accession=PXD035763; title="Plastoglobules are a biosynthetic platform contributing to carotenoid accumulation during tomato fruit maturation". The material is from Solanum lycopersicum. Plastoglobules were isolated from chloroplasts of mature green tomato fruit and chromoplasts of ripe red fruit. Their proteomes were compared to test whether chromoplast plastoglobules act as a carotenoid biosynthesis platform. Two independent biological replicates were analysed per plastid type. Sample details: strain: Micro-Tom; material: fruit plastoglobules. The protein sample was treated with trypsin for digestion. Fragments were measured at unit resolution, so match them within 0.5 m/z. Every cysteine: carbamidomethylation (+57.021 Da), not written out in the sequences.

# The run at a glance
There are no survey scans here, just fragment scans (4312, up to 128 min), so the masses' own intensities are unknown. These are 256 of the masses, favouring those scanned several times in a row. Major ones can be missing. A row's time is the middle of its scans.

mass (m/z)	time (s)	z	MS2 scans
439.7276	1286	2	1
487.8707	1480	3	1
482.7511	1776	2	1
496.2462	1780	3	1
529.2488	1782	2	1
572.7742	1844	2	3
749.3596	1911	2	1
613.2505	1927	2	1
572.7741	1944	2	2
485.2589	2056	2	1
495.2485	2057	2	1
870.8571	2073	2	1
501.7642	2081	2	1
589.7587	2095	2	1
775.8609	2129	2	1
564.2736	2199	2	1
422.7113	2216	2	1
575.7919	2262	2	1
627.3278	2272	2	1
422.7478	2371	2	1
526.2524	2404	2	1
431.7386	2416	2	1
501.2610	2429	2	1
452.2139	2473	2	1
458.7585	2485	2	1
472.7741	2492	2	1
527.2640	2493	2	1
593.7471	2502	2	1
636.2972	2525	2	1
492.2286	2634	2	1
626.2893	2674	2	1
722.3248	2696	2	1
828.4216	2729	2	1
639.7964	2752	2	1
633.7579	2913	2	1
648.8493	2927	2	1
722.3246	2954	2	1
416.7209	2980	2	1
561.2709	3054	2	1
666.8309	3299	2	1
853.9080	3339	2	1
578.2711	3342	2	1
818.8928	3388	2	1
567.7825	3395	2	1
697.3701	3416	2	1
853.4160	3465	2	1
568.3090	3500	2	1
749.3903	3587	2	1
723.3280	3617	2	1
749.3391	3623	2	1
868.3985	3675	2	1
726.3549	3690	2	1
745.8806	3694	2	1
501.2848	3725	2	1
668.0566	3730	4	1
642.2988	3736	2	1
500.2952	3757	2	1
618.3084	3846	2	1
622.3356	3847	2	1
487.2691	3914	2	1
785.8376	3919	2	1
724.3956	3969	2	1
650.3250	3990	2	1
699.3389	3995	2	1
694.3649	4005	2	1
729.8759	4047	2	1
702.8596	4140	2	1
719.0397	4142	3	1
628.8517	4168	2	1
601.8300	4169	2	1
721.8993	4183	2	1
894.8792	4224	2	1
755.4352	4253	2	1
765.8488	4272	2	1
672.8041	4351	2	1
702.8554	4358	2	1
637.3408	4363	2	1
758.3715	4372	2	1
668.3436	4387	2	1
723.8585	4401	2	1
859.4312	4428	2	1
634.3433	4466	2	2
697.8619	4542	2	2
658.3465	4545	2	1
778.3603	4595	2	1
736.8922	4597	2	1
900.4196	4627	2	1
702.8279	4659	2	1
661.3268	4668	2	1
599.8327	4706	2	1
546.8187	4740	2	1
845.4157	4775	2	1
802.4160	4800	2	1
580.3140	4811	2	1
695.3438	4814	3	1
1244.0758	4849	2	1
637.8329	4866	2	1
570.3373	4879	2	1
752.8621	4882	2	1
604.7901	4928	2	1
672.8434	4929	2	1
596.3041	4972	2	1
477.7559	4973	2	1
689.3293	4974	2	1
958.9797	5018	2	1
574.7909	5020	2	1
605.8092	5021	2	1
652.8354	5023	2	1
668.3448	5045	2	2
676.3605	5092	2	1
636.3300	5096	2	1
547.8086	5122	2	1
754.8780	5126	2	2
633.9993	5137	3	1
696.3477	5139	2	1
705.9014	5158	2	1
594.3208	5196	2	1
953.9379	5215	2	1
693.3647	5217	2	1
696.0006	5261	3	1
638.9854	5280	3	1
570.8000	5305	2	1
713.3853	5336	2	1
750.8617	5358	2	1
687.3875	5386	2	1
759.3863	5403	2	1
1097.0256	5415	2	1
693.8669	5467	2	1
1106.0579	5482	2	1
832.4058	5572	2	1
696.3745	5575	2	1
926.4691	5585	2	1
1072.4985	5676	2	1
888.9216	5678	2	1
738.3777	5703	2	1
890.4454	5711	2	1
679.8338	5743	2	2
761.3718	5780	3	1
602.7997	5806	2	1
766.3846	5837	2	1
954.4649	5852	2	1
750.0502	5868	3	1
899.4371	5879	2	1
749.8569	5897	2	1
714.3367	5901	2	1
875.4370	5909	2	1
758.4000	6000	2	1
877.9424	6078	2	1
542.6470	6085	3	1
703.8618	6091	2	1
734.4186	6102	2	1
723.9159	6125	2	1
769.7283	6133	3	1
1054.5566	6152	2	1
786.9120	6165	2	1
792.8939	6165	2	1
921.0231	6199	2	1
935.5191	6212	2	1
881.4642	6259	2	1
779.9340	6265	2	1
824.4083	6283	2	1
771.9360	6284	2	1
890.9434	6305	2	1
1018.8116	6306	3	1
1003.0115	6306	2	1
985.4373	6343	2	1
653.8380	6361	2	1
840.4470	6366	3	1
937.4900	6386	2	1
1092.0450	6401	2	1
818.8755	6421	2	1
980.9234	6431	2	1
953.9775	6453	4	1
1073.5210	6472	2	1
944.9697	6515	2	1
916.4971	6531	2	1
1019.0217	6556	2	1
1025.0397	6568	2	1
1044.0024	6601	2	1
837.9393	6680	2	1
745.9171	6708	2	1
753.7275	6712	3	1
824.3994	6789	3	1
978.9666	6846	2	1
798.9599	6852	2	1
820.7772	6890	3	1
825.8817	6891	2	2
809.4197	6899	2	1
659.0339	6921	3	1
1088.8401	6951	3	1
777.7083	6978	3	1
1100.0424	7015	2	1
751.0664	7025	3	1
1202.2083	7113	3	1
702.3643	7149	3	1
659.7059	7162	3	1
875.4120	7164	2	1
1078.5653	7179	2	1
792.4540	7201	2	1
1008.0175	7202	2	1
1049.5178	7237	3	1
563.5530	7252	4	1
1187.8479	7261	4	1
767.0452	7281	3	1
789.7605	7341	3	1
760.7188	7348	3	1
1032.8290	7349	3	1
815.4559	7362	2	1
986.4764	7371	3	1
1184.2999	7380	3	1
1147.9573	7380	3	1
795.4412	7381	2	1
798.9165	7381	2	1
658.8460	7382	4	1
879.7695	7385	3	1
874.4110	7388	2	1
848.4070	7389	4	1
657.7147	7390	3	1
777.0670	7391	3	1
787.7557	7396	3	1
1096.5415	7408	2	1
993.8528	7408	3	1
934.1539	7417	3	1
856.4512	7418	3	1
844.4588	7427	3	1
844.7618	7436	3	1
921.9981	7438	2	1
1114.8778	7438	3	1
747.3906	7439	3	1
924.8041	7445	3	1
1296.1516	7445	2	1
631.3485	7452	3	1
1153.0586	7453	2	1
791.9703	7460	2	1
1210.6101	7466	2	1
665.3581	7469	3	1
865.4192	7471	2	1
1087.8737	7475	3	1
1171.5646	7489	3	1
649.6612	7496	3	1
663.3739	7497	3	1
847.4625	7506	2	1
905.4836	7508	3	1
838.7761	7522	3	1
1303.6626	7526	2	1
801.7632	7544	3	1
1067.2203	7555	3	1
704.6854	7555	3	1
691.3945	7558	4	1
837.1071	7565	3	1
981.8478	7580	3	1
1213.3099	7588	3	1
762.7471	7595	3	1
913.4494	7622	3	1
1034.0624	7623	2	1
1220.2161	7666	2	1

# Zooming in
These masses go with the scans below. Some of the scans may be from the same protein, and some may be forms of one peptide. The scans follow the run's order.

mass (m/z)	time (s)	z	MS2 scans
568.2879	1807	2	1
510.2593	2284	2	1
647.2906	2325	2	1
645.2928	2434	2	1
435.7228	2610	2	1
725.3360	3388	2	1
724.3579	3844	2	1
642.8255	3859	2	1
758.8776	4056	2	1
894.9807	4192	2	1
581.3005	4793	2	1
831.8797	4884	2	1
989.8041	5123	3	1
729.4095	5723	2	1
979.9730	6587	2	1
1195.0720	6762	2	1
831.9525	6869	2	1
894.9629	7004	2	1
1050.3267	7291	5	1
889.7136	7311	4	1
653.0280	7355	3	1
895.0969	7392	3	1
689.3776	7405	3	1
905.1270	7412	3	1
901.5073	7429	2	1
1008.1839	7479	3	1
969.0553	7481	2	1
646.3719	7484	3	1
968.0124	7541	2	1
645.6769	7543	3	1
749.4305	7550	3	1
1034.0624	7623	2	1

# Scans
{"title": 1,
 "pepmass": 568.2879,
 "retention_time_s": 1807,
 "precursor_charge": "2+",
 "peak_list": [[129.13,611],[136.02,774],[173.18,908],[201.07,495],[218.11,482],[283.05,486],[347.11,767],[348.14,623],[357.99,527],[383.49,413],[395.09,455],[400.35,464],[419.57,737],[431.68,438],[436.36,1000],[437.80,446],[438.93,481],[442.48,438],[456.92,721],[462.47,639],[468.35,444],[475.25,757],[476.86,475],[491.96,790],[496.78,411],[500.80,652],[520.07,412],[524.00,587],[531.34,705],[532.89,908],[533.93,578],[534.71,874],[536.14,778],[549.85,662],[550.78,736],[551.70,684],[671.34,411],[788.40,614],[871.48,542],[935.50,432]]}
Putative peptide: AEM(ox)EALKEAK (secure, 99%)
Protein: AB hydrolase-1 domain-containing protein (LOC101264913, A0A3Q7FR95)
Annotated peaks: {"201.07": "b2", "218.11": "y2", "347.11": "y3", "468.35": "y8++", "475.25": "y4", "532.89": "y9++", "788.40": "y7", "935.50": "y8"}

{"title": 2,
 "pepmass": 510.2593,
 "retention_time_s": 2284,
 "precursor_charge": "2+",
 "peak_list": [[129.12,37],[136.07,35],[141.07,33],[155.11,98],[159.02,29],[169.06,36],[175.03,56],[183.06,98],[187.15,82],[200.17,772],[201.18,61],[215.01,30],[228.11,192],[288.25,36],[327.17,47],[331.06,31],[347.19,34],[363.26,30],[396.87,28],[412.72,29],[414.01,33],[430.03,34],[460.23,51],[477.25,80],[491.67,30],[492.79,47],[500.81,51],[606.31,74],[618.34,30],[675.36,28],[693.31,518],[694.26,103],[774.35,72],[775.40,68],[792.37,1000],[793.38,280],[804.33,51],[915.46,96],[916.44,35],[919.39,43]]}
Putative peptide: NIVSENTSR (secure, 99%)
Protein: ABC transmembrane type-1 domain-containing protein (A0A3Q7G464)
Annotated peaks: {"175.03": "y1", "200.17": "a2", "228.11": "b2", "327.17": "b3", "347.19": "y6++", "363.26": "y3", "396.87": "y7++", "460.23": "y4-NH3", "477.25": "y4", "606.31": "y5", "675.36": "y6-H2O", "693.31": "y6", "694.26": "y6 isotope", "774.35": "y7-H2O", "792.37": "y7", "793.38": "y7 isotope"}

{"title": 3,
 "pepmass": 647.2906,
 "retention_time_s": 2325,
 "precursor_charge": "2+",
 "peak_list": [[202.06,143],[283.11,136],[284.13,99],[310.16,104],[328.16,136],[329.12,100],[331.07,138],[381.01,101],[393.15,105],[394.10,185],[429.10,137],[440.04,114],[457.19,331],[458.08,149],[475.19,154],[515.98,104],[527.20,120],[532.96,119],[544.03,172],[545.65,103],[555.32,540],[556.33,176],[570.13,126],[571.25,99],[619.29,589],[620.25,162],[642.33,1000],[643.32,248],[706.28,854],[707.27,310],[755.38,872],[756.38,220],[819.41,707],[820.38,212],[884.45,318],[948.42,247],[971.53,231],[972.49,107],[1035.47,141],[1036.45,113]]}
Putative peptide: GSNSEISPEAM(ox)R (secure, 99%)
Protein: Senescence domain-containing protein (LOC101263355, A0A3Q7FEU9)
Annotated peaks: {"328.16": "b4-H2O", "393.15": "y3", "457.19": "b5-H2O", "475.19": "b5", "619.29": "y5", "620.25": "y5 isotope", "706.28": "y6", "707.27": "y6 isotope", "819.41": "y7", "820.38": "y7 isotope", "948.42": "y8", "1035.47": "y9", "1036.45": "y9 isotope"}

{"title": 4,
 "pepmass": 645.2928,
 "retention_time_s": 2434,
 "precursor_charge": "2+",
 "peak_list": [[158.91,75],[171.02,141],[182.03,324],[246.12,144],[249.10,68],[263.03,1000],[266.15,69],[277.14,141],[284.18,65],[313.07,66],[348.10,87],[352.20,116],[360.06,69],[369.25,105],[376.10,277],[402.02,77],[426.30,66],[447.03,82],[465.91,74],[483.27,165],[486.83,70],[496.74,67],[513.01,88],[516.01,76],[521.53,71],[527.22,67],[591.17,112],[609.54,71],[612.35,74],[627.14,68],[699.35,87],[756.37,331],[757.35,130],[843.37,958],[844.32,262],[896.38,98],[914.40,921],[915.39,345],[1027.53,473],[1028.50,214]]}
Putative peptide: DM(ox)IASGSEGGPPR (secure, 99%)
Protein: Uncharacterized protein (A0A3Q7FCA6)
Annotated peaks: {"263.03": "b2", "348.10": "a3", "352.20": "y3-NH3", "369.25": "y3", "376.10": "b3", "426.30": "y4", "447.03": "b4", "483.27": "y5", "591.17": "b6", "612.35": "y6", "699.35": "y7", "756.37": "y8", "757.35": "y8 isotope", "843.37": "y9", "844.32": "y9 isotope", "896.38": "y10-H2O", "914.40": "y10", "915.39": "y10 isotope", "1027.53": "y11", "1028.50": "y11 isotope"}

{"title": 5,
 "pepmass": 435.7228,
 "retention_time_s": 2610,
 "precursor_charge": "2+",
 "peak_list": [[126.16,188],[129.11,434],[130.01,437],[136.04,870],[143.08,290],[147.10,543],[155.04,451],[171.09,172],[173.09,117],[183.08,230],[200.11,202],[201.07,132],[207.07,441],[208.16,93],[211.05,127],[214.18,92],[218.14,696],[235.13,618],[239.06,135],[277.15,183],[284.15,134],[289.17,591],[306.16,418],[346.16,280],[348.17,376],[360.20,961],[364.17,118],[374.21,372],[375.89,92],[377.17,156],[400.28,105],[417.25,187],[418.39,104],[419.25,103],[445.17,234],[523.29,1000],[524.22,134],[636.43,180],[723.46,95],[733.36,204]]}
Putative peptide: YAIQTM(ox)K (uncertain, 45%); FSIMGSTK (outside chance, 15%)
Different peptides fit this precursor.
Annotated peaks, assuming the first: {"129.11": "y1-H2O", "147.10": "y1", "207.07": "a2", "235.13": "b2", "277.15": "y2-NH3", "348.17": "b3", "377.17": "y3-H2O", "523.29": "y4", "524.22": "y4 isotope", "636.43": "y5"}

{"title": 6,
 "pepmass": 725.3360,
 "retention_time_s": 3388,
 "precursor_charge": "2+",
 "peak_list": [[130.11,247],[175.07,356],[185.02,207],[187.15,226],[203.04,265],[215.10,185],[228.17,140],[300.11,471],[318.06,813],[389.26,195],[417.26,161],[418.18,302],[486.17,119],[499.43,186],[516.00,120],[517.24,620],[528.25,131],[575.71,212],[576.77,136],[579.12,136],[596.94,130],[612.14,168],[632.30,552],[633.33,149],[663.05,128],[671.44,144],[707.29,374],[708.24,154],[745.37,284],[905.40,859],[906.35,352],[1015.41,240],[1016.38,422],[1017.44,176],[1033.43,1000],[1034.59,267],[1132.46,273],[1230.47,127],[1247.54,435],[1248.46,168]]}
Putative peptide: TTDVQCIDVNER (secure, 99%)
Protein: Plastid lipid-associated protein/fibrillin conserved domain-containing protein (LOC101263678, A0A3Q7FKZ2)
Annotated peaks: {"175.07": "y1 or a2", "185.02": "b2-H2O", "203.04": "b2", "300.11": "b3-H2O", "318.06": "b3", "389.26": "a4", "417.26": "b4", "418.18": "y3", "517.24": "y4", "528.25": "b5-NH3", "632.30": "y5", "633.33": "y5 isotope", "745.37": "y6", "905.40": "y7", "906.35": "y7 isotope", "1015.41": "b9-NH3 or y8-H2O", "1016.38": "y8-NH3", "1017.44": "y8-NH3 isotope", "1033.43": "y8", "1034.59": "y8 isotope", "1132.46": "y9", "1230.47": "y10-NH3", "1247.54": "y10", "1248.46": "y10 isotope"}

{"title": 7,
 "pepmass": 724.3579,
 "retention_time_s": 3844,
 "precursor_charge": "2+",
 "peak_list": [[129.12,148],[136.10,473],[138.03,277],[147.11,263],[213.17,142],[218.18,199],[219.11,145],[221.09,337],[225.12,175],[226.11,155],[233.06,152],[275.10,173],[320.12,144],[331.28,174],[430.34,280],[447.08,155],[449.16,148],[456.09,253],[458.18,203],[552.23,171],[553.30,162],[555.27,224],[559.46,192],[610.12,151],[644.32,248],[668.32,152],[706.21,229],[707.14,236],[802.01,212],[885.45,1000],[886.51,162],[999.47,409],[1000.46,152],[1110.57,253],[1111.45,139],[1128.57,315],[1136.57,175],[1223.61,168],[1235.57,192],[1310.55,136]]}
Putative peptide: YGVENPNDEVLAK (secure, 99%)
Protein: SH3 domain-containing protein (A0A3Q7F2D3)
Annotated peaks: {"129.12": "y1-H2O", "147.11": "y1", "218.18": "y2", "221.09": "b2", "320.12": "b3", "331.28": "y3", "430.34": "y4", "449.16": "b4", "559.46": "y5", "885.45": "y8", "886.51": "y8 isotope", "999.47": "y9", "1110.57": "y10-H2O", "1111.45": "y10-H2O isotope", "1128.57": "y10"}

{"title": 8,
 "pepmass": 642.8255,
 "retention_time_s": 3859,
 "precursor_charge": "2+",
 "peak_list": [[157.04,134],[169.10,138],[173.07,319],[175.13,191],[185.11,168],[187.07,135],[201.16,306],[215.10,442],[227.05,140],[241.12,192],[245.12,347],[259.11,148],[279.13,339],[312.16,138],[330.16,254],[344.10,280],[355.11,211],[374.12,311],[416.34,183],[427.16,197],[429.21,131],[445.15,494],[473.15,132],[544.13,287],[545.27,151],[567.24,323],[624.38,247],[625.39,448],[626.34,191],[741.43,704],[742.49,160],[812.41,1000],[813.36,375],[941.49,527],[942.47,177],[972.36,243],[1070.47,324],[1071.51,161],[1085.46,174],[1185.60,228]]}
Putative peptide: VDEEAVPEQLR (secure, 99%)
Protein: Plastid lipid-associated protein/fibrillin conserved domain-containing protein (LOC101263678, A0A3Q7FKZ2)
Annotated peaks: {"157.04": "y1-H2O", "175.13": "y1", "187.07": "a2", "215.10": "b2", "344.10": "b3", "416.34": "y3", "445.15": "a4", "473.15": "b4", "544.13": "b5", "545.27": "y4", "624.38": "y5-H2O", "741.43": "y6", "742.49": "y6 isotope", "812.41": "y7", "813.36": "y7 isotope", "941.49": "y8", "942.47": "y8 isotope", "1070.47": "y9", "1071.51": "y9 isotope", "1185.60": "y10"}

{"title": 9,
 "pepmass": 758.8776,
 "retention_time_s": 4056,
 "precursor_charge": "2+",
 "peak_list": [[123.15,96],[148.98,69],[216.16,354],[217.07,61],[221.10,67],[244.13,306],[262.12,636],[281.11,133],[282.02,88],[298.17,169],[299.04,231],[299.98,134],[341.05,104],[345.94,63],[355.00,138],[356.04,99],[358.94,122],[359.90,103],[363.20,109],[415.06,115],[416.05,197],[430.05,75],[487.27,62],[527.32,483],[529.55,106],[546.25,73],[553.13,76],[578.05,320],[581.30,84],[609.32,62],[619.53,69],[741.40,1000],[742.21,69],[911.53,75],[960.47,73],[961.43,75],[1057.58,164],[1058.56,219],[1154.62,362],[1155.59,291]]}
Putative peptide: TNM(ox)PPGPFITSNPK (probable, 90%)
Protein: Allene oxide synthase 2, chloroplastic (AOS2, Q9LLB0)
Annotated peaks: {"216.16": "b2", "244.13": "y2", "363.20": "b3", "529.55": "y10++", "546.25": "y5", "578.05": "y11++", "960.47": "y9", "1057.58": "y10", "1154.62": "y11", "1155.59": "y11 isotope"}

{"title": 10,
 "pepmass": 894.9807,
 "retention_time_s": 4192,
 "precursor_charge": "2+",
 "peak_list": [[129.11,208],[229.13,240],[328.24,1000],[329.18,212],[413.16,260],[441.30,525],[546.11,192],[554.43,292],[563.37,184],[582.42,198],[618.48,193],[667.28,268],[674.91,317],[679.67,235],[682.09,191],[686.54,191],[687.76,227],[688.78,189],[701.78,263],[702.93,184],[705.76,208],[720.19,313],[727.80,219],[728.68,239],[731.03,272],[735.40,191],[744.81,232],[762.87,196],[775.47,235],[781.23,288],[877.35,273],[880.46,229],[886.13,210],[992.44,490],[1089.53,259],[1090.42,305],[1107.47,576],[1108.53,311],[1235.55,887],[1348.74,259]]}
Putative peptide: LDVLIKDGCGTATAQVK (secure, 99%)
Protein: Plastid lipid-associated protein/fibrillin conserved domain-containing protein (LOC101263678, A0A3Q7FKZ2)
Annotated peaks: {"129.11": "y1-H2O", "229.13": "b2", "328.24": "b3", "441.30": "b4", "554.43": "b5", "618.48": "y12++", "674.91": "y13++", "775.47": "y8", "781.23": "y15++", "886.13": "precursor-H2O++", "992.44": "y10", "1089.53": "y11-H2O", "1107.47": "y11", "1108.53": "y11 isotope", "1235.55": "y12", "1348.74": "y13"}

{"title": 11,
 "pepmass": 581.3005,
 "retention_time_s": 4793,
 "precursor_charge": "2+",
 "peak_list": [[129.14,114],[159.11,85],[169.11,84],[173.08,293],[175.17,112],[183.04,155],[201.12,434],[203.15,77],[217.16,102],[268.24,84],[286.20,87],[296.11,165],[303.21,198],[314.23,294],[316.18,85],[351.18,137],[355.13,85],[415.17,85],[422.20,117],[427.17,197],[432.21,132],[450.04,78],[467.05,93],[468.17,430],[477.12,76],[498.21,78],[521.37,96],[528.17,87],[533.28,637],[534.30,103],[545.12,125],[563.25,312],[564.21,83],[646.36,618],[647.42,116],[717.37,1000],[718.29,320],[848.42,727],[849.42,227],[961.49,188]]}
Putative peptide: EALMALTEAGR (secure, 99%)
Protein: Protein RETICULATA-RELATED 4, chloroplastic (LOC101245023, A0A3Q7IY58)
Annotated peaks: {"173.08": "a2", "175.17": "y1", "183.04": "b2-H2O", "201.12": "b2", "286.20": "a3 or y3-NH3", "296.11": "b3-H2O", "303.21": "y3", "314.23": "b3", "415.17": "y4-NH3", "427.17": "b4-H2O", "432.21": "y4", "498.21": "b5-H2O", "533.28": "y5", "534.30": "y5 isotope", "646.36": "y6", "647.42": "y6 isotope", "717.37": "y7", "718.29": "y7 isotope", "848.42": "y8", "849.42": "y8 isotope", "961.49": "y9"}

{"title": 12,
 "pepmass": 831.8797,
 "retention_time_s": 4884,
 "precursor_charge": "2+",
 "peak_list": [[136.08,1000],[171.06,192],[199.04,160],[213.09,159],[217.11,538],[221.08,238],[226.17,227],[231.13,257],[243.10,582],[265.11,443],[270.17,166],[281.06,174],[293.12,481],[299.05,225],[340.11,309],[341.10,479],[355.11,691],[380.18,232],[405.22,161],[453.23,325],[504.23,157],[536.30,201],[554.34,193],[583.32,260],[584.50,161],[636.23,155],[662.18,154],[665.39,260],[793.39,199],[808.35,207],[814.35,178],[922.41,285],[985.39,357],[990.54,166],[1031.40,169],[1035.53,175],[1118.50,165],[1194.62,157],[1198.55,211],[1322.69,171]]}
Putative peptide: LEAGPDPQNITEYES (probable, 90%)
Protein: Plastid lipid-associated protein/fibrillin conserved domain-containing protein (LOC101263678, A0A3Q7FKZ2)
Annotated peaks: {"136.08": "Y immonium", "217.11": "y2-H2O", "243.10": "b2", "380.18": "y3-H2O", "583.32": "b6", "662.18": "b7-H2O", "808.35": "b8", "922.41": "b9", "1035.53": "b10", "1118.50": "b11-H2O"}

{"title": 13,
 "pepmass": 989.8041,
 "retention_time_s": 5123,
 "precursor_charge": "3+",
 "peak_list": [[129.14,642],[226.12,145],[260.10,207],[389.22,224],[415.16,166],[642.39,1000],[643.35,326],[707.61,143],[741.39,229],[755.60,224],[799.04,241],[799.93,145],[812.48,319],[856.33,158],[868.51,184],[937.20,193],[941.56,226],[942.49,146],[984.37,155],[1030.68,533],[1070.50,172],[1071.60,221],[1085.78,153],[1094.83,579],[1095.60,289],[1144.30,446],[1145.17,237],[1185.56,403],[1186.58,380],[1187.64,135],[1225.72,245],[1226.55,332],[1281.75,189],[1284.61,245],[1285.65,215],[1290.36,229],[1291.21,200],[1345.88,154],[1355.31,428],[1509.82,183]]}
Against scan 8, this peptide measures about 1682.75 Da heavier. Shared peaks include scan 8's y6, y7, y8, y9 and y10.
Putative peptide: MKEEYVEGEFESPKVDEEAVPEQLR (secure, 99%)
Protein: Plastid lipid-associated protein/fibrillin conserved domain-containing protein (LOC101263678, A0A3Q7FKZ2)
Annotated peaks: {"260.10": "b2", "389.22": "b3", "642.39": "y5", "643.35": "y5 isotope", "741.39": "y6", "755.60": "y13++", "799.04": "y14++", "812.48": "y7", "937.20": "y16++", "941.56": "y8", "942.49": "y8 isotope", "1070.50": "y9", "1094.83": "y19++", "1144.30": "y20++", "1185.56": "y10", "1186.58": "y10 isotope", "1225.72": "y21++", "1284.61": "y11", "1285.65": "y11 isotope", "1290.36": "y22++", "1345.88": "y23-H2O++", "1509.82": "y13"}

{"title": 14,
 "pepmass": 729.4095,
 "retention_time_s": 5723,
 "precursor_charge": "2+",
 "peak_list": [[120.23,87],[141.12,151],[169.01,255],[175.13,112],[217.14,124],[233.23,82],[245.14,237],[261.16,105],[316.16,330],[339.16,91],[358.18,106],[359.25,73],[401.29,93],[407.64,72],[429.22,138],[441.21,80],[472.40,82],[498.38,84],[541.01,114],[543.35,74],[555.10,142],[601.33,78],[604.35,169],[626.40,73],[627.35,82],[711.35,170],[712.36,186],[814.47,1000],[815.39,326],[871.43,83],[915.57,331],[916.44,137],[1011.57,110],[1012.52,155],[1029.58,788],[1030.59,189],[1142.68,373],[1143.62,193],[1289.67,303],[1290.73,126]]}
Putative peptide: APFLNTPISTIQR (secure, 99%)
Protein: Transmembrane protein 33 homolog (LOC101256070, A0A3Q7FJW3)
Annotated peaks: {"120.23": "F immonium", "141.12": "a2", "169.01": "b2", "175.13": "y1", "316.16": "b3", "401.29": "a4", "407.64": "y7++", "429.22": "b4", "543.35": "b5", "604.35": "y5", "626.40": "b6-H2O", "627.35": "b6-NH3", "814.47": "y7", "815.39": "y7 isotope", "915.57": "y8", "916.44": "y8 isotope", "1011.57": "y9-H2O", "1012.52": "y9-NH3", "1029.58": "y9", "1030.59": "y9 isotope", "1142.68": "y10", "1143.62": "y10 isotope", "1289.67": "y11", "1290.73": "y11 isotope"}

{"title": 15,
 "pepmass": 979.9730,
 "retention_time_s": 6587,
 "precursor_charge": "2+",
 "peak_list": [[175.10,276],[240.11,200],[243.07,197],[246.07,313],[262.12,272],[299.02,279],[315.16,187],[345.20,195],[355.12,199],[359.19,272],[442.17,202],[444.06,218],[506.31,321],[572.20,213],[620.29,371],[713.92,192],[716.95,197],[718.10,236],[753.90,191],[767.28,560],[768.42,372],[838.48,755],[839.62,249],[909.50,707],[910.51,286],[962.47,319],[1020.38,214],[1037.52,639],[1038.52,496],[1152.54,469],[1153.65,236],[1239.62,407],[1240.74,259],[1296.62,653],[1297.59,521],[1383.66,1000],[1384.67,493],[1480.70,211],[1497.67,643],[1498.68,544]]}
Putative peptide: GTVGFNSGSDQAAFNFLAR (secure, 99%)
Protein: Allene oxide synthase 2, chloroplastic (AOS2, Q9LLB0)
Annotated peaks: {"175.10": "y1", "240.11": "b3-H2O", "246.07": "y2", "315.16": "b4", "359.19": "y3", "444.06": "b5-H2O", "506.31": "y4", "620.29": "y5", "767.28": "y6", "838.48": "y7", "839.62": "y7 isotope", "909.50": "y8", "910.51": "y8 isotope", "1037.52": "y9", "1038.52": "y9 isotope", "1152.54": "y10", "1153.65": "y10 isotope", "1239.62": "y11", "1240.74": "y11 isotope", "1296.62": "y12", "1297.59": "y12 isotope", "1383.66": "y13", "1384.67": "y13 isotope", "1480.70": "y14-NH3", "1497.67": "y14", "1498.68": "y14 isotope"}

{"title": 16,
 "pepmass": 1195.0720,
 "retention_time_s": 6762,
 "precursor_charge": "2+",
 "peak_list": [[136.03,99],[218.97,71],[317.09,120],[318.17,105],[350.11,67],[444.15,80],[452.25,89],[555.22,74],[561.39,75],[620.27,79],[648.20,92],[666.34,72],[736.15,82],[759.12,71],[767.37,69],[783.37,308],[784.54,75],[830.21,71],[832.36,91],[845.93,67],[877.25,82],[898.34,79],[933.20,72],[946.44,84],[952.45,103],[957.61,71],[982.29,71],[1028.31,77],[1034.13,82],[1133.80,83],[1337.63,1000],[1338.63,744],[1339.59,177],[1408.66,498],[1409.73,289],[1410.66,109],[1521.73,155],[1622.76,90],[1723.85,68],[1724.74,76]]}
Putative peptide: SSAAYWTTLAPNVEDYSSSIAR (probable, 90%)
Protein: Senescence domain-containing protein (LOC101263355, A0A3Q7FEU9)
Annotated peaks: {"136.03": "Y immonium", "317.09": "b4", "452.25": "a5", "620.27": "y6", "648.20": "b6-H2O", "666.34": "b6", "767.37": "b7", "783.37": "y7", "784.54": "y7 isotope", "898.34": "y8", "946.44": "y17-H2O++", "1337.63": "y12", "1338.63": "y12 isotope", "1408.66": "y13", "1409.73": "y13 isotope", "1521.73": "y14", "1622.76": "y15", "1723.85": "y16", "1724.74": "y16 isotope"}

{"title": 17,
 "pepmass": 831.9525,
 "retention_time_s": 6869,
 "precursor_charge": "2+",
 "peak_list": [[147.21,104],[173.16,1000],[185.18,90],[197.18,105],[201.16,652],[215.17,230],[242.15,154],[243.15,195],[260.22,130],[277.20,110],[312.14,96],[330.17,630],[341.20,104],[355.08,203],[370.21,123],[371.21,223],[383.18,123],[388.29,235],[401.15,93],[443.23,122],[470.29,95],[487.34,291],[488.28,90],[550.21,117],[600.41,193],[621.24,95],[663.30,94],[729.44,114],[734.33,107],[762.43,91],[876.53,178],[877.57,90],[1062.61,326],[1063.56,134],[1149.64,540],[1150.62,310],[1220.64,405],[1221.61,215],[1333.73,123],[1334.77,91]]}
Putative peptide: SIELASGEFEIVQLK (secure, 99%)
Protein: Senescence domain-containing protein (LOC101263355, A0A3Q7FEU9)
Annotated peaks: {"147.21": "y1", "173.16": "a2", "201.16": "b2", "242.15": "y2-H2O", "243.15": "y2-NH3", "260.22": "y2", "312.14": "b3-H2O", "330.17": "b3", "370.21": "y3-H2O", "371.21": "y3-NH3", "388.29": "y3", "443.23": "b4", "470.29": "y4-NH3", "487.34": "y4", "488.28": "y4 isotope", "600.41": "y5", "729.44": "y6", "876.53": "y7", "877.57": "y7 isotope", "1062.61": "y9", "1149.64": "y10", "1150.62": "y10 isotope", "1220.64": "y11", "1221.61": "y11 isotope", "1333.73": "y12", "1334.77": "y12 isotope"}

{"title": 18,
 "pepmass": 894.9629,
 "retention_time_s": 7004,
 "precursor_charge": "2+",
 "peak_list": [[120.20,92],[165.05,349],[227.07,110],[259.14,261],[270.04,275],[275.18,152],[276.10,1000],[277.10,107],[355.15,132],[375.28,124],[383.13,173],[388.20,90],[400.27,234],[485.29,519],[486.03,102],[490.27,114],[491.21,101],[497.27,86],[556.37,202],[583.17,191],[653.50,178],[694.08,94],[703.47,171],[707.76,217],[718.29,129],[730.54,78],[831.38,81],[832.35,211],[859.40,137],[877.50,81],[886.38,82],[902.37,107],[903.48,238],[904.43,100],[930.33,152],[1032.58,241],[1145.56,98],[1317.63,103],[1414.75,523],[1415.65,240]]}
Putative peptide: FQVPGDIEAEFAPIGAK (secure, 99%)
Protein: soluble epoxide hydrolase (LOC101268869, A0A3Q7GPY6)
Annotated peaks: {"259.14": "b2-NH3", "275.18": "y3", "276.10": "b2", "375.28": "b3", "388.20": "y4", "485.29": "y5", "556.37": "y6", "703.47": "y7", "832.35": "y8", "903.48": "y9", "904.43": "y9 isotope", "1032.58": "y10", "1145.56": "y11", "1317.63": "y13", "1414.75": "y14", "1415.65": "y14 isotope"}

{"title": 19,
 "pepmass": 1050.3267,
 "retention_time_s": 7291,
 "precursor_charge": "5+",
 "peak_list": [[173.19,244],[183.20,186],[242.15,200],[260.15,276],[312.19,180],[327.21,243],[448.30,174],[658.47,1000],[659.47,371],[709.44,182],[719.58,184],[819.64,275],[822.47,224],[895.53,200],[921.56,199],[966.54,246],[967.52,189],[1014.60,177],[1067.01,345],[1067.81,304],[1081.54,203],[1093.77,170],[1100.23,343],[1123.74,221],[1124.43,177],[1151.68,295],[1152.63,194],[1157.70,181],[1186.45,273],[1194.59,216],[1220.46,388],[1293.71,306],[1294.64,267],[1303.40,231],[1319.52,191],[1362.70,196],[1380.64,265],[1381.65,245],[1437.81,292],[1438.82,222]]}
Putative peptide: unidentified

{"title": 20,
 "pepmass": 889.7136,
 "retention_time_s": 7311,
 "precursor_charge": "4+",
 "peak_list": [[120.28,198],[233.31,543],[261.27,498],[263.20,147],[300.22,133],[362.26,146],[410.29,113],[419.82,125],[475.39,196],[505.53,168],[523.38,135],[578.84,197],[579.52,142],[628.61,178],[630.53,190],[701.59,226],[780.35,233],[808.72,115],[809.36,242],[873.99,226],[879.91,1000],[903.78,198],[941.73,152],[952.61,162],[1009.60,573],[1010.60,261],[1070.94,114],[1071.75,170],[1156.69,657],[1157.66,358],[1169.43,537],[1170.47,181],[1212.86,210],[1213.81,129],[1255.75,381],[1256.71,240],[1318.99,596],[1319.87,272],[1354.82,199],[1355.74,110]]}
Putative peptide: FLVDFINAPDSPVNNSDKDLVVFGGGHAATLAVR (probable, 90%)
Protein: AB hydrolase-1 domain-containing protein (LOC101264913, A0A3Q7FR95)
Annotated peaks: {"233.31": "a2", "261.27": "b2", "419.82": "y8++", "475.39": "b4", "505.53": "y11++", "578.84": "y12++", "628.61": "y13++", "630.53": "y6", "701.59": "y7", "879.91": "y26+++", "952.61": "y10", "1009.60": "y11", "1010.60": "y11 isotope", "1156.69": "y12", "1157.66": "y12 isotope", "1169.43": "y23++", "1212.86": "y24++", "1255.75": "y13", "1256.71": "y13 isotope", "1318.99": "y26++", "1354.82": "y14", "1355.74": "y14 isotope"}

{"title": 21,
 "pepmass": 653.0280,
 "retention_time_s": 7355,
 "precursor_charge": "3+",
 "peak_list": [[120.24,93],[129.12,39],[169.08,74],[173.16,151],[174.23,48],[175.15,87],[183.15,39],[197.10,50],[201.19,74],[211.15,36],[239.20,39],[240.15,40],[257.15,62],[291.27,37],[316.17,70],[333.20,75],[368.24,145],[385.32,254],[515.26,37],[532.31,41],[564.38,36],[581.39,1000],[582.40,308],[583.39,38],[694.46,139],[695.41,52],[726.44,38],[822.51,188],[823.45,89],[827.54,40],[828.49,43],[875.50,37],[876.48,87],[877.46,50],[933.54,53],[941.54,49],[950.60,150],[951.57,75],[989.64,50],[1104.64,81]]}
Putative peptide: GAFGQAFNTLQQLPVPIR (secure, 99%)
Protein: Plastid lipid-associated protein/fibrillin conserved domain-containing protein (LOC101263678, A0A3Q7FKZ2)
Annotated peaks: {"120.24": "F immonium", "129.12": "b2", "175.15": "y1", "291.27": "y5++", "333.20": "b4", "368.24": "y3-NH3", "385.32": "y3", "515.26": "b6-NH3", "564.38": "y5-NH3", "581.39": "y5", "582.40": "y5 isotope", "694.46": "y6", "695.41": "y6 isotope", "822.51": "y7", "823.45": "y7 isotope", "876.48": "b9-H2O", "877.46": "b9-H2O isotope", "933.54": "y8-NH3", "941.54": "y17-H2O++", "950.60": "y8", "951.57": "y8 isotope"}

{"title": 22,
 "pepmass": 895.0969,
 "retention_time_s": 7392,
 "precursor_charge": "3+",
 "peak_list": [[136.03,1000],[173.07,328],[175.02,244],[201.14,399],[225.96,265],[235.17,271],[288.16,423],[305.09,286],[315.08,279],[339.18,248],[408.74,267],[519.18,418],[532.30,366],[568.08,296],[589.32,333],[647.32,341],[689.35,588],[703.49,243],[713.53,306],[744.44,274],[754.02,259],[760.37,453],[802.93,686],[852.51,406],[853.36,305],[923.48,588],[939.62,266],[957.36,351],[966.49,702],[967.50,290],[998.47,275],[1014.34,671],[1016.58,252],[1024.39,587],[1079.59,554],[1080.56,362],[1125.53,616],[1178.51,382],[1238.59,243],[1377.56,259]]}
Putative peptide: VPSEANDEDGYAENLLNYGLTIASK (probable, 90%)
Protein: Senescence domain-containing protein (LOC101263355, A0A3Q7FEU9)
Annotated peaks: {"136.03": "Y immonium", "288.16": "y3-NH3", "305.09": "y3", "519.18": "y5", "589.32": "b11++", "689.35": "y7", "754.02": "y14++", "802.93": "b15++", "852.51": "y8", "957.36": "b9", "966.49": "y9", "967.50": "y9 isotope", "1014.34": "b10", "1079.59": "y10", "1080.56": "y10 isotope", "1377.56": "b13"}

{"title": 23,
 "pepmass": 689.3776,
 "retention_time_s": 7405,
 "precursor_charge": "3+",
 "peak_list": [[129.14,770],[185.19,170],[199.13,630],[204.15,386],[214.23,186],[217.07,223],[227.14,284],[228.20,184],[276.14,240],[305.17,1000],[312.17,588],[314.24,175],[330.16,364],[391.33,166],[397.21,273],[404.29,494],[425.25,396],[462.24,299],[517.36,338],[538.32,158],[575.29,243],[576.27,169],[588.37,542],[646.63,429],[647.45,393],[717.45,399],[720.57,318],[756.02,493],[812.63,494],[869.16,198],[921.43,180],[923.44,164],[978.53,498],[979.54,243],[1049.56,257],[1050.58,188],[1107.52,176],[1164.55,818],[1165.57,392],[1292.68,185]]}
Putative peptide: ESLLLAFKDAGGFEALVTGK (secure, 99%)
Protein: Plastid lipid-associated protein/fibrillin conserved domain-containing protein (LOC101263678, A0A3Q7FKZ2)
Annotated peaks: {"129.14": "y1-H2O", "204.15": "y2", "217.07": "b2", "305.17": "y3", "312.17": "b3-H2O", "314.24": "b6++", "330.16": "b3", "404.29": "y4", "425.25": "b4-H2O", "517.36": "y5", "538.32": "b5-H2O", "588.37": "y6", "646.63": "y19+++ or y13++", "717.45": "y7", "720.57": "y14++", "756.02": "y15++", "812.63": "y16++", "869.16": "y17++", "921.43": "y9", "923.44": "b18-NH3++ or b18-H2O++", "978.53": "y10", "979.54": "y10 isotope", "1049.56": "y11", "1050.58": "y11 isotope", "1164.55": "y12", "1165.57": "y12 isotope", "1292.68": "y13"}

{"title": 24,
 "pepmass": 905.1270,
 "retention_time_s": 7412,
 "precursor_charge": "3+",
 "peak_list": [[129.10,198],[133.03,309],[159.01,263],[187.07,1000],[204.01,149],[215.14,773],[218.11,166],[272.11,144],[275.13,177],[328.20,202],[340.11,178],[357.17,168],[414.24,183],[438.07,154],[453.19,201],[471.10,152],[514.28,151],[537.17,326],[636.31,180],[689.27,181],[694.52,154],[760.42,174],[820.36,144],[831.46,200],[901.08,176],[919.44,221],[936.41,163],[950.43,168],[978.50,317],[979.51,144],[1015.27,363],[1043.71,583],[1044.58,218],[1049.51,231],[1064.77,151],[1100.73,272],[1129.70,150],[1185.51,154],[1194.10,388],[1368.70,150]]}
Putative peptide: TIIWNGPMGVFEFDKFAAGTEAIAK (secure, 99%)
Protein: Phosphoglycerate kinase (A0A3Q7HGJ9)
Annotated peaks: {"129.10": "y1-H2O", "159.01": "W immonium", "187.07": "a2", "215.14": "b2", "218.11": "y2", "328.20": "b3", "514.28": "b4", "689.27": "y7", "760.42": "y8", "831.46": "y9", "901.08": "y17++", "978.50": "y10", "979.51": "y10 isotope", "1015.27": "y19++", "1043.71": "y20++", "1100.73": "y21++", "1368.70": "y13"}

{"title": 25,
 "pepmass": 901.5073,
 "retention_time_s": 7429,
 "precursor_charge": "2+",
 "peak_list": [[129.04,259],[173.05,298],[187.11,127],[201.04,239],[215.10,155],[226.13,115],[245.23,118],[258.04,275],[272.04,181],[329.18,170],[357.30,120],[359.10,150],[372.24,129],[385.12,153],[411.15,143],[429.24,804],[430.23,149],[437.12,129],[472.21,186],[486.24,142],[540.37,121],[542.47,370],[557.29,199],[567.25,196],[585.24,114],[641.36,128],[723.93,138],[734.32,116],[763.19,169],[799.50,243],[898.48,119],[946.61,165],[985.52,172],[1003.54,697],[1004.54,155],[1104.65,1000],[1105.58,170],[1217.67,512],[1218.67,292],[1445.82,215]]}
Putative peptide: SLGVDILTGFGTVLGPQK (secure, 99%)
Protein: dihydrolipoyl dehydrogenase (A0A3Q7ENY7)
Annotated peaks: {"129.04": "y1-H2O", "173.05": "a2", "201.04": "b2", "258.04": "b3", "329.18": "a4", "357.30": "b4", "372.24": "y3", "411.15": "y4-H2O", "429.24": "y4", "430.23": "y4 isotope", "472.21": "b5", "542.47": "y5", "557.29": "a6", "567.25": "b6-H2O", "585.24": "b6", "641.36": "y6", "799.50": "y8 or b8", "946.61": "y9", "985.52": "b10-H2O or y10-H2O", "1003.54": "y10", "1004.54": "y10 isotope", "1104.65": "y11", "1105.58": "y11 isotope", "1217.67": "y12", "1218.67": "y12 isotope", "1445.82": "y14"}

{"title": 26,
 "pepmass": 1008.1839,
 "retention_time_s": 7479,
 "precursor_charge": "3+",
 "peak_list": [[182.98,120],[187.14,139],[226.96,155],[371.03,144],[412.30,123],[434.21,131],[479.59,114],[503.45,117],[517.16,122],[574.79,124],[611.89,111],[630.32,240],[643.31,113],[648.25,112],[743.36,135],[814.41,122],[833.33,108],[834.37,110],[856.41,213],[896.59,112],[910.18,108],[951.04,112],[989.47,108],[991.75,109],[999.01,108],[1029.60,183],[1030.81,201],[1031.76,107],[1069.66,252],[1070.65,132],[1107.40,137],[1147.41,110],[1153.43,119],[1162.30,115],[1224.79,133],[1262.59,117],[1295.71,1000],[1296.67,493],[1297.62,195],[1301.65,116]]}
Putative peptide: ADDCIGPEVDKLVDSLPEGGVLLLENVR (probable, 90%)
Protein: Phosphoglycerate kinase (A0A3Q7HGJ9)
Annotated peaks: {"187.14": "b2", "517.16": "y4", "630.32": "y5", "648.25": "y12++ or b12-H2O++", "743.36": "y6", "856.41": "y7", "1069.66": "y10", "1070.65": "y10 isotope", "1147.41": "y21++", "1224.79": "y23++", "1295.71": "y12", "1296.67": "y12 isotope"}

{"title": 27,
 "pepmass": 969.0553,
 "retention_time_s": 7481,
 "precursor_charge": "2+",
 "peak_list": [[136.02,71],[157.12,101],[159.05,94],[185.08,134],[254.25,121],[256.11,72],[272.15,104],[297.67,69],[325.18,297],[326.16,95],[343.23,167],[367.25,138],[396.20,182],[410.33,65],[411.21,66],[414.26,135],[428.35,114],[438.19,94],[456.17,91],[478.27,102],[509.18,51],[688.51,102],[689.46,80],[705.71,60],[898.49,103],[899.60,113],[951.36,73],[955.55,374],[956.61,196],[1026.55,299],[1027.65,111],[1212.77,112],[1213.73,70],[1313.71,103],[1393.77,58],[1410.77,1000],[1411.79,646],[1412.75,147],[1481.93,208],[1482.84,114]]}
Putative peptide: AIASIAPTWAGPLPIVFGR (secure, 99%)
Protein: AB hydrolase-1 domain-containing protein (LOC101264913, A0A3Q7FR95)
Annotated peaks: {"157.12": "a2 or y1-H2O", "159.05": "W immonium", "185.08": "b2", "256.11": "b3", "325.18": "b4-H2O", "343.23": "b4", "428.35": "a5", "438.19": "b5-H2O", "456.17": "b5", "478.27": "y4", "509.18": "b6-H2O", "688.51": "y6", "705.71": "y13++", "898.49": "y8", "955.55": "y9", "956.61": "y9 isotope", "1026.55": "y10", "1027.65": "y10 isotope", "1212.77": "y11", "1213.73": "y11 isotope", "1313.71": "y12", "1393.77": "y13-NH3", "1410.77": "y13", "1411.79": "y13 isotope", "1481.93": "y14", "1482.84": "y14 isotope"}

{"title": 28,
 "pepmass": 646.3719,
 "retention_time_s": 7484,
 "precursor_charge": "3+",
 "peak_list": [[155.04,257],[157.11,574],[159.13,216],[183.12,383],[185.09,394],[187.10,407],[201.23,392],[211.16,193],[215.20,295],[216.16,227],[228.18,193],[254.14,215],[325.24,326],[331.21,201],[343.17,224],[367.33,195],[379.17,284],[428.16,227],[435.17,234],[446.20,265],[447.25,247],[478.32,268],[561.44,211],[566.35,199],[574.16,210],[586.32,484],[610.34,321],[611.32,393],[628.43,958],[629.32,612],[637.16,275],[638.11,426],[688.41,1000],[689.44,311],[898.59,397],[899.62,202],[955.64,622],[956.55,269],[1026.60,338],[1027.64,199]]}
The same neutral mass as scan 27, at another charge and at about the same time. Recurring here: scan 27's b2, b4, y4, y6, y8, y9 and y10.
Putative peptide: AIASIAPTWAGPLPIVFGR (probable, 90%)
Protein: AB hydrolase-1 domain-containing protein (LOC101264913, A0A3Q7FR95)
Annotated peaks: {"157.11": "a2 or y1-H2O", "159.13": "W immonium", "185.09": "b2", "215.20": "y2-NH3", "228.18": "a3", "343.17": "b4", "379.17": "y3", "478.32": "y4", "688.41": "y6", "689.44": "y6 isotope", "898.59": "y8", "899.62": "y8 isotope", "955.64": "y9", "956.55": "y9 isotope", "1026.60": "y10", "1027.64": "y10 isotope"}

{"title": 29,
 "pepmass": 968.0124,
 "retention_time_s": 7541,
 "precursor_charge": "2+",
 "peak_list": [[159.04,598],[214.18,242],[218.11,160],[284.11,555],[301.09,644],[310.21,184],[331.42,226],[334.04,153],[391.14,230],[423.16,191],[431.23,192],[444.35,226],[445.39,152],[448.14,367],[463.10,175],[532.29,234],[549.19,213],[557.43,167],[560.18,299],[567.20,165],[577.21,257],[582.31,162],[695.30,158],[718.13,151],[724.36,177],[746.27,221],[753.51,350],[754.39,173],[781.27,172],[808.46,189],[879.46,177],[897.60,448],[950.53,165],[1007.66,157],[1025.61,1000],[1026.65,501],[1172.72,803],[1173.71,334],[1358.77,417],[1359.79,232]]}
Putative peptide: WNFEWFGAGSPVLLLAK (secure, 99%)
Protein: Plastid lipid-associated protein/fibrillin conserved domain-containing protein (LOC101263678, A0A3Q7FKZ2)
Annotated peaks: {"218.11": "y2", "284.11": "b2-NH3", "301.09": "b2", "331.42": "y3", "431.23": "b3-NH3", "444.35": "y4", "448.14": "b3", "549.19": "a4", "557.43": "y5", "560.18": "b4-NH3", "577.21": "b4", "746.27": "b5-NH3", "753.51": "y7", "754.39": "y7 isotope", "879.46": "y9-H2O", "897.60": "y9", "950.53": "y10-H2O or b7-NH3", "1007.66": "y11-H2O", "1025.61": "y11", "1026.65": "y11 isotope", "1172.72": "y12", "1173.71": "y12 isotope", "1358.77": "y13", "1359.79": "y13 isotope"}

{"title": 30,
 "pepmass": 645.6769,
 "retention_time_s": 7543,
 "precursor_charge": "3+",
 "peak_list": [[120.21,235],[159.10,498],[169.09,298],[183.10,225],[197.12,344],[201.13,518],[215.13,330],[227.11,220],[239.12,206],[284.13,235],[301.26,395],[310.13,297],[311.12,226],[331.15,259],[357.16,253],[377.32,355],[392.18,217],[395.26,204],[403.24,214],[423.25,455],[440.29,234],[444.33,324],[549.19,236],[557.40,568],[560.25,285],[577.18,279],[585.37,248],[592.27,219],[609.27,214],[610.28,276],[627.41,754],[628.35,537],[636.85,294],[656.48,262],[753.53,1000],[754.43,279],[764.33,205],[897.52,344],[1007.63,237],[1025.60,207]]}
Same neutral mass as scan 29, in a different charge state and at about the same time. Shared peaks include scan 29's b2, b4, y3, y4, y5, y7, y9 and y11.
Putative peptide: WNFEWFGAGSPVLLLAK (secure, 99%)
Protein: Plastid lipid-associated protein/fibrillin conserved domain-containing protein (LOC101263678, A0A3Q7FKZ2)
Annotated peaks: {"120.21": "F immonium", "159.10": "W immonium", "201.13": "y2-NH3", "284.13": "b2-NH3", "301.26": "b2", "331.15": "y3", "377.32": "y7++", "440.29": "y9-H2O++", "444.33": "y4", "557.40": "y5", "560.25": "b4-NH3", "577.18": "b4", "656.48": "y6", "753.53": "y7", "754.43": "y7 isotope", "897.52": "y9", "1007.63": "y11-H2O", "1025.60": "y11"}

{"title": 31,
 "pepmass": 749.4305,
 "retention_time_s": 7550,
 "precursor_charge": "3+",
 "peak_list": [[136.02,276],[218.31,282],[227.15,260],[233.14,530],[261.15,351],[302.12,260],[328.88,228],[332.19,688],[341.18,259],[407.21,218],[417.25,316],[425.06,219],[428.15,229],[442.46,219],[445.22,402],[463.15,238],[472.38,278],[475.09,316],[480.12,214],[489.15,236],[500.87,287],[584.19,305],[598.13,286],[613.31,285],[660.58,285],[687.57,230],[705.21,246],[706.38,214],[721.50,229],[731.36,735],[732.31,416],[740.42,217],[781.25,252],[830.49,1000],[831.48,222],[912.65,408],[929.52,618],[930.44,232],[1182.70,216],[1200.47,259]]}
Putative peptide: LFAVGTASSLVGTLVTNAVLNAK (probable, 90%)
Protein: Protein RETICULATA-RELATED 4, chloroplastic (LOC101245023, A0A3Q7IY58)
Annotated peaks: {"218.31": "y2", "233.14": "a2", "261.15": "b2", "332.19": "y3 or b3", "428.15": "y4-NH3", "445.22": "y4", "830.49": "y8", "831.48": "y8 isotope", "929.52": "y9", "930.44": "y9 isotope", "1182.70": "y12-H2O"}

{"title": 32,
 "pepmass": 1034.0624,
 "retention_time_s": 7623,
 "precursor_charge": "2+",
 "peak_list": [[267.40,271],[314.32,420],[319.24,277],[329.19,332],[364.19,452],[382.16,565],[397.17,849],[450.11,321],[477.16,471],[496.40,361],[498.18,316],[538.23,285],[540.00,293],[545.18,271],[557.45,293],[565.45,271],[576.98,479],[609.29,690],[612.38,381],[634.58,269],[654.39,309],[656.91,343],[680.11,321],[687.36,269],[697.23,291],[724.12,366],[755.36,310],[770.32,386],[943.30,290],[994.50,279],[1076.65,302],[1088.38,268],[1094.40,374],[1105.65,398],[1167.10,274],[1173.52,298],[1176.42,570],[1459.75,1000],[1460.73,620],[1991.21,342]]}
Putative peptide: FFSLLPGEIVLASLDGFNK (uncertain, 60%)
Protein: Senescence domain-containing protein (LOC101263355, A0A3Q7FEU9), if the peptide is right
Annotated peaks: {"267.40": "a2", "364.19": "b3-H2O", "382.16": "b3", "477.16": "b4-H2O", "687.36": "b6-H2O", "1176.42": "y11", "1459.75": "y14", "1460.73": "y14 isotope"}

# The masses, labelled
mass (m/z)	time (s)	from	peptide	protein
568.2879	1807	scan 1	AEM(ox)EALKEAK	AB hydrolase-1 domain-containing protein (A0A3Q7FR95)
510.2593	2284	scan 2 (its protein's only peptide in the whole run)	NIVSENTSR	ABC transmembrane type-1 domain-containing protein (A0A3Q7G464) (rests on one peptide)
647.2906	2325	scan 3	GSNSEISPEAM(ox)R	Senescence domain-containing protein (A0A3Q7FEU9)
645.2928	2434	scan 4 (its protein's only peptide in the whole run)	DM(ox)IASGSEGGPPR	Uncharacterized protein (A0A3Q7FCA6) (rests on one peptide)
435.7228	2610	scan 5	YAIQTM(ox)K (only a guess)	-
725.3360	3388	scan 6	TTDVQCIDVNER	Plastid lipid-associated protein/fibrillin conserved domain-containing protein (A0A3Q7FKZ2)
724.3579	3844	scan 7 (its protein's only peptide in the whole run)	YGVENPNDEVLAK	SH3 domain-containing protein (A0A3Q7F2D3) (rests on one peptide)
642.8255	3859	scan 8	VDEEAVPEQLR	Plastid lipid-associated protein/fibrillin conserved domain-containing protein (A0A3Q7FKZ2)
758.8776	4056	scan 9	TNM(ox)PPGPFITSNPK	AOS2
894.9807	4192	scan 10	LDVLIKDGCGTATAQVK	Plastid lipid-associated protein/fibrillin conserved domain-containing protein (A0A3Q7FKZ2)
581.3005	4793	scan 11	EALMALTEAGR	Protein RETICULATA-RELATED 4, chloroplastic (A0A3Q7IY58)
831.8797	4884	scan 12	LEAGPDPQNITEYES	Plastid lipid-associated protein/fibrillin conserved domain-containing protein (A0A3Q7FKZ2)
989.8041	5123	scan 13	MKEEYVEGEFESPKVDEEAVPEQLR	Plastid lipid-associated protein/fibrillin conserved domain-containing protein (A0A3Q7FKZ2)
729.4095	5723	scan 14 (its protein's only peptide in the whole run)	APFLNTPISTIQR	Transmembrane protein 33 homolog (A0A3Q7FJW3) (rests on one peptide)
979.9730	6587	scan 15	GTVGFNSGSDQAAFNFLAR	AOS2
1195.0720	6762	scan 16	SSAAYWTTLAPNVEDYSSSIAR	Senescence domain-containing protein (A0A3Q7FEU9)
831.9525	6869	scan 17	SIELASGEFEIVQLK	Senescence domain-containing protein (A0A3Q7FEU9)
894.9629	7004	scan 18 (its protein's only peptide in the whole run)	FQVPGDIEAEFAPIGAK	soluble epoxide hydrolase (A0A3Q7GPY6) (rests on one peptide)
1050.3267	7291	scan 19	unassigned	-
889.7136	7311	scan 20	FLVDFINAPDSPVNNSDKDLVVFGGGHAATLAVR	AB hydrolase-1 domain-containing protein (A0A3Q7FR95)
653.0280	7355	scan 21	GAFGQAFNTLQQLPVPIR	Plastid lipid-associated protein/fibrillin conserved domain-containing protein (A0A3Q7FKZ2)
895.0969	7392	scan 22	VPSEANDEDGYAENLLNYGLTIASK	Senescence domain-containing protein (A0A3Q7FEU9)
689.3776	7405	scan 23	ESLLLAFKDAGGFEALVTGK	Plastid lipid-associated protein/fibrillin conserved domain-containing protein (A0A3Q7FKZ2)
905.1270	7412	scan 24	TIIWNGPMGVFEFDKFAAGTEAIAK	Phosphoglycerate kinase (A0A3Q7HGJ9)
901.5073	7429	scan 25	SLGVDILTGFGTVLGPQK	dihydrolipoyl dehydrogenase (A0A3Q7ENY7)
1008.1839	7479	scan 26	ADDCIGPEVDKLVDSLPEGGVLLLENVR	Phosphoglycerate kinase (A0A3Q7HGJ9)
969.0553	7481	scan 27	AIASIAPTWAGPLPIVFGR	AB hydrolase-1 domain-containing protein (A0A3Q7FR95)
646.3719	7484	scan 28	AIASIAPTWAGPLPIVFGR	AB hydrolase-1 domain-containing protein (A0A3Q7FR95)
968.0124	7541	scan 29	WNFEWFGAGSPVLLLAK	Plastid lipid-associated protein/fibrillin conserved domain-containing protein (A0A3Q7FKZ2)
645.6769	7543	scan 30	WNFEWFGAGSPVLLLAK	Plastid lipid-associated protein/fibrillin conserved domain-containing protein (A0A3Q7FKZ2)
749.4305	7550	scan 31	LFAVGTASSLVGTLVTNAVLNAK	Protein RETICULATA-RELATED 4, chloroplastic (A0A3Q7IY58)
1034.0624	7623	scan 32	FFSLLPGEIVLASLDGFNK (uncertain)	Senescence domain-containing protein (A0A3Q7FEU9), if the peptide is right

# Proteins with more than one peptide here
- Scans 1, 20, 27 and 28: 3 peptides of AB hydrolase-1 domain-containing protein (LOC101264913, A0A3Q7FR95). These scans cover residues 147-180, 191-209 and 324-333 of its 369 residues.
- Scans 3, 16, 17 and 22: 4 peptides of Senescence domain-containing protein (LOC101263355, A0A3Q7FEU9). These scans cover residues 90-104, 144-168, 224-245 and 283-294 of its 443 residues. Scan 32 may belong here too.
- Scans 6, 8, 10, 12, 13, 21, 23, 29 and 30: 8 peptides of Plastid lipid-associated protein/fibrillin conserved domain-containing protein (LOC101263678, A0A3Q7FKZ2). These scans cover residues 70-101, 124-140, 156-172, 195-237 and 281-295 of its 295 residues.
- Scans 9 and 15: 2 peptides of Allene oxide synthase 2, chloroplastic (AOS2, Q9LLB0). These scans cover residues 93-106 and 199-217 of its 510 residues.
- Scans 11 and 31: 2 peptides of Protein RETICULATA-RELATED 4, chloroplastic (LOC101245023, A0A3Q7IY58). These scans cover residues 119-129 and 290-312 of its 413 residues.
- Scans 24 and 26: 2 peptides of Phosphoglycerate kinase (A0A3Q7HGJ9). These scans cover residues 170-197 and 799-823 of its 883 residues.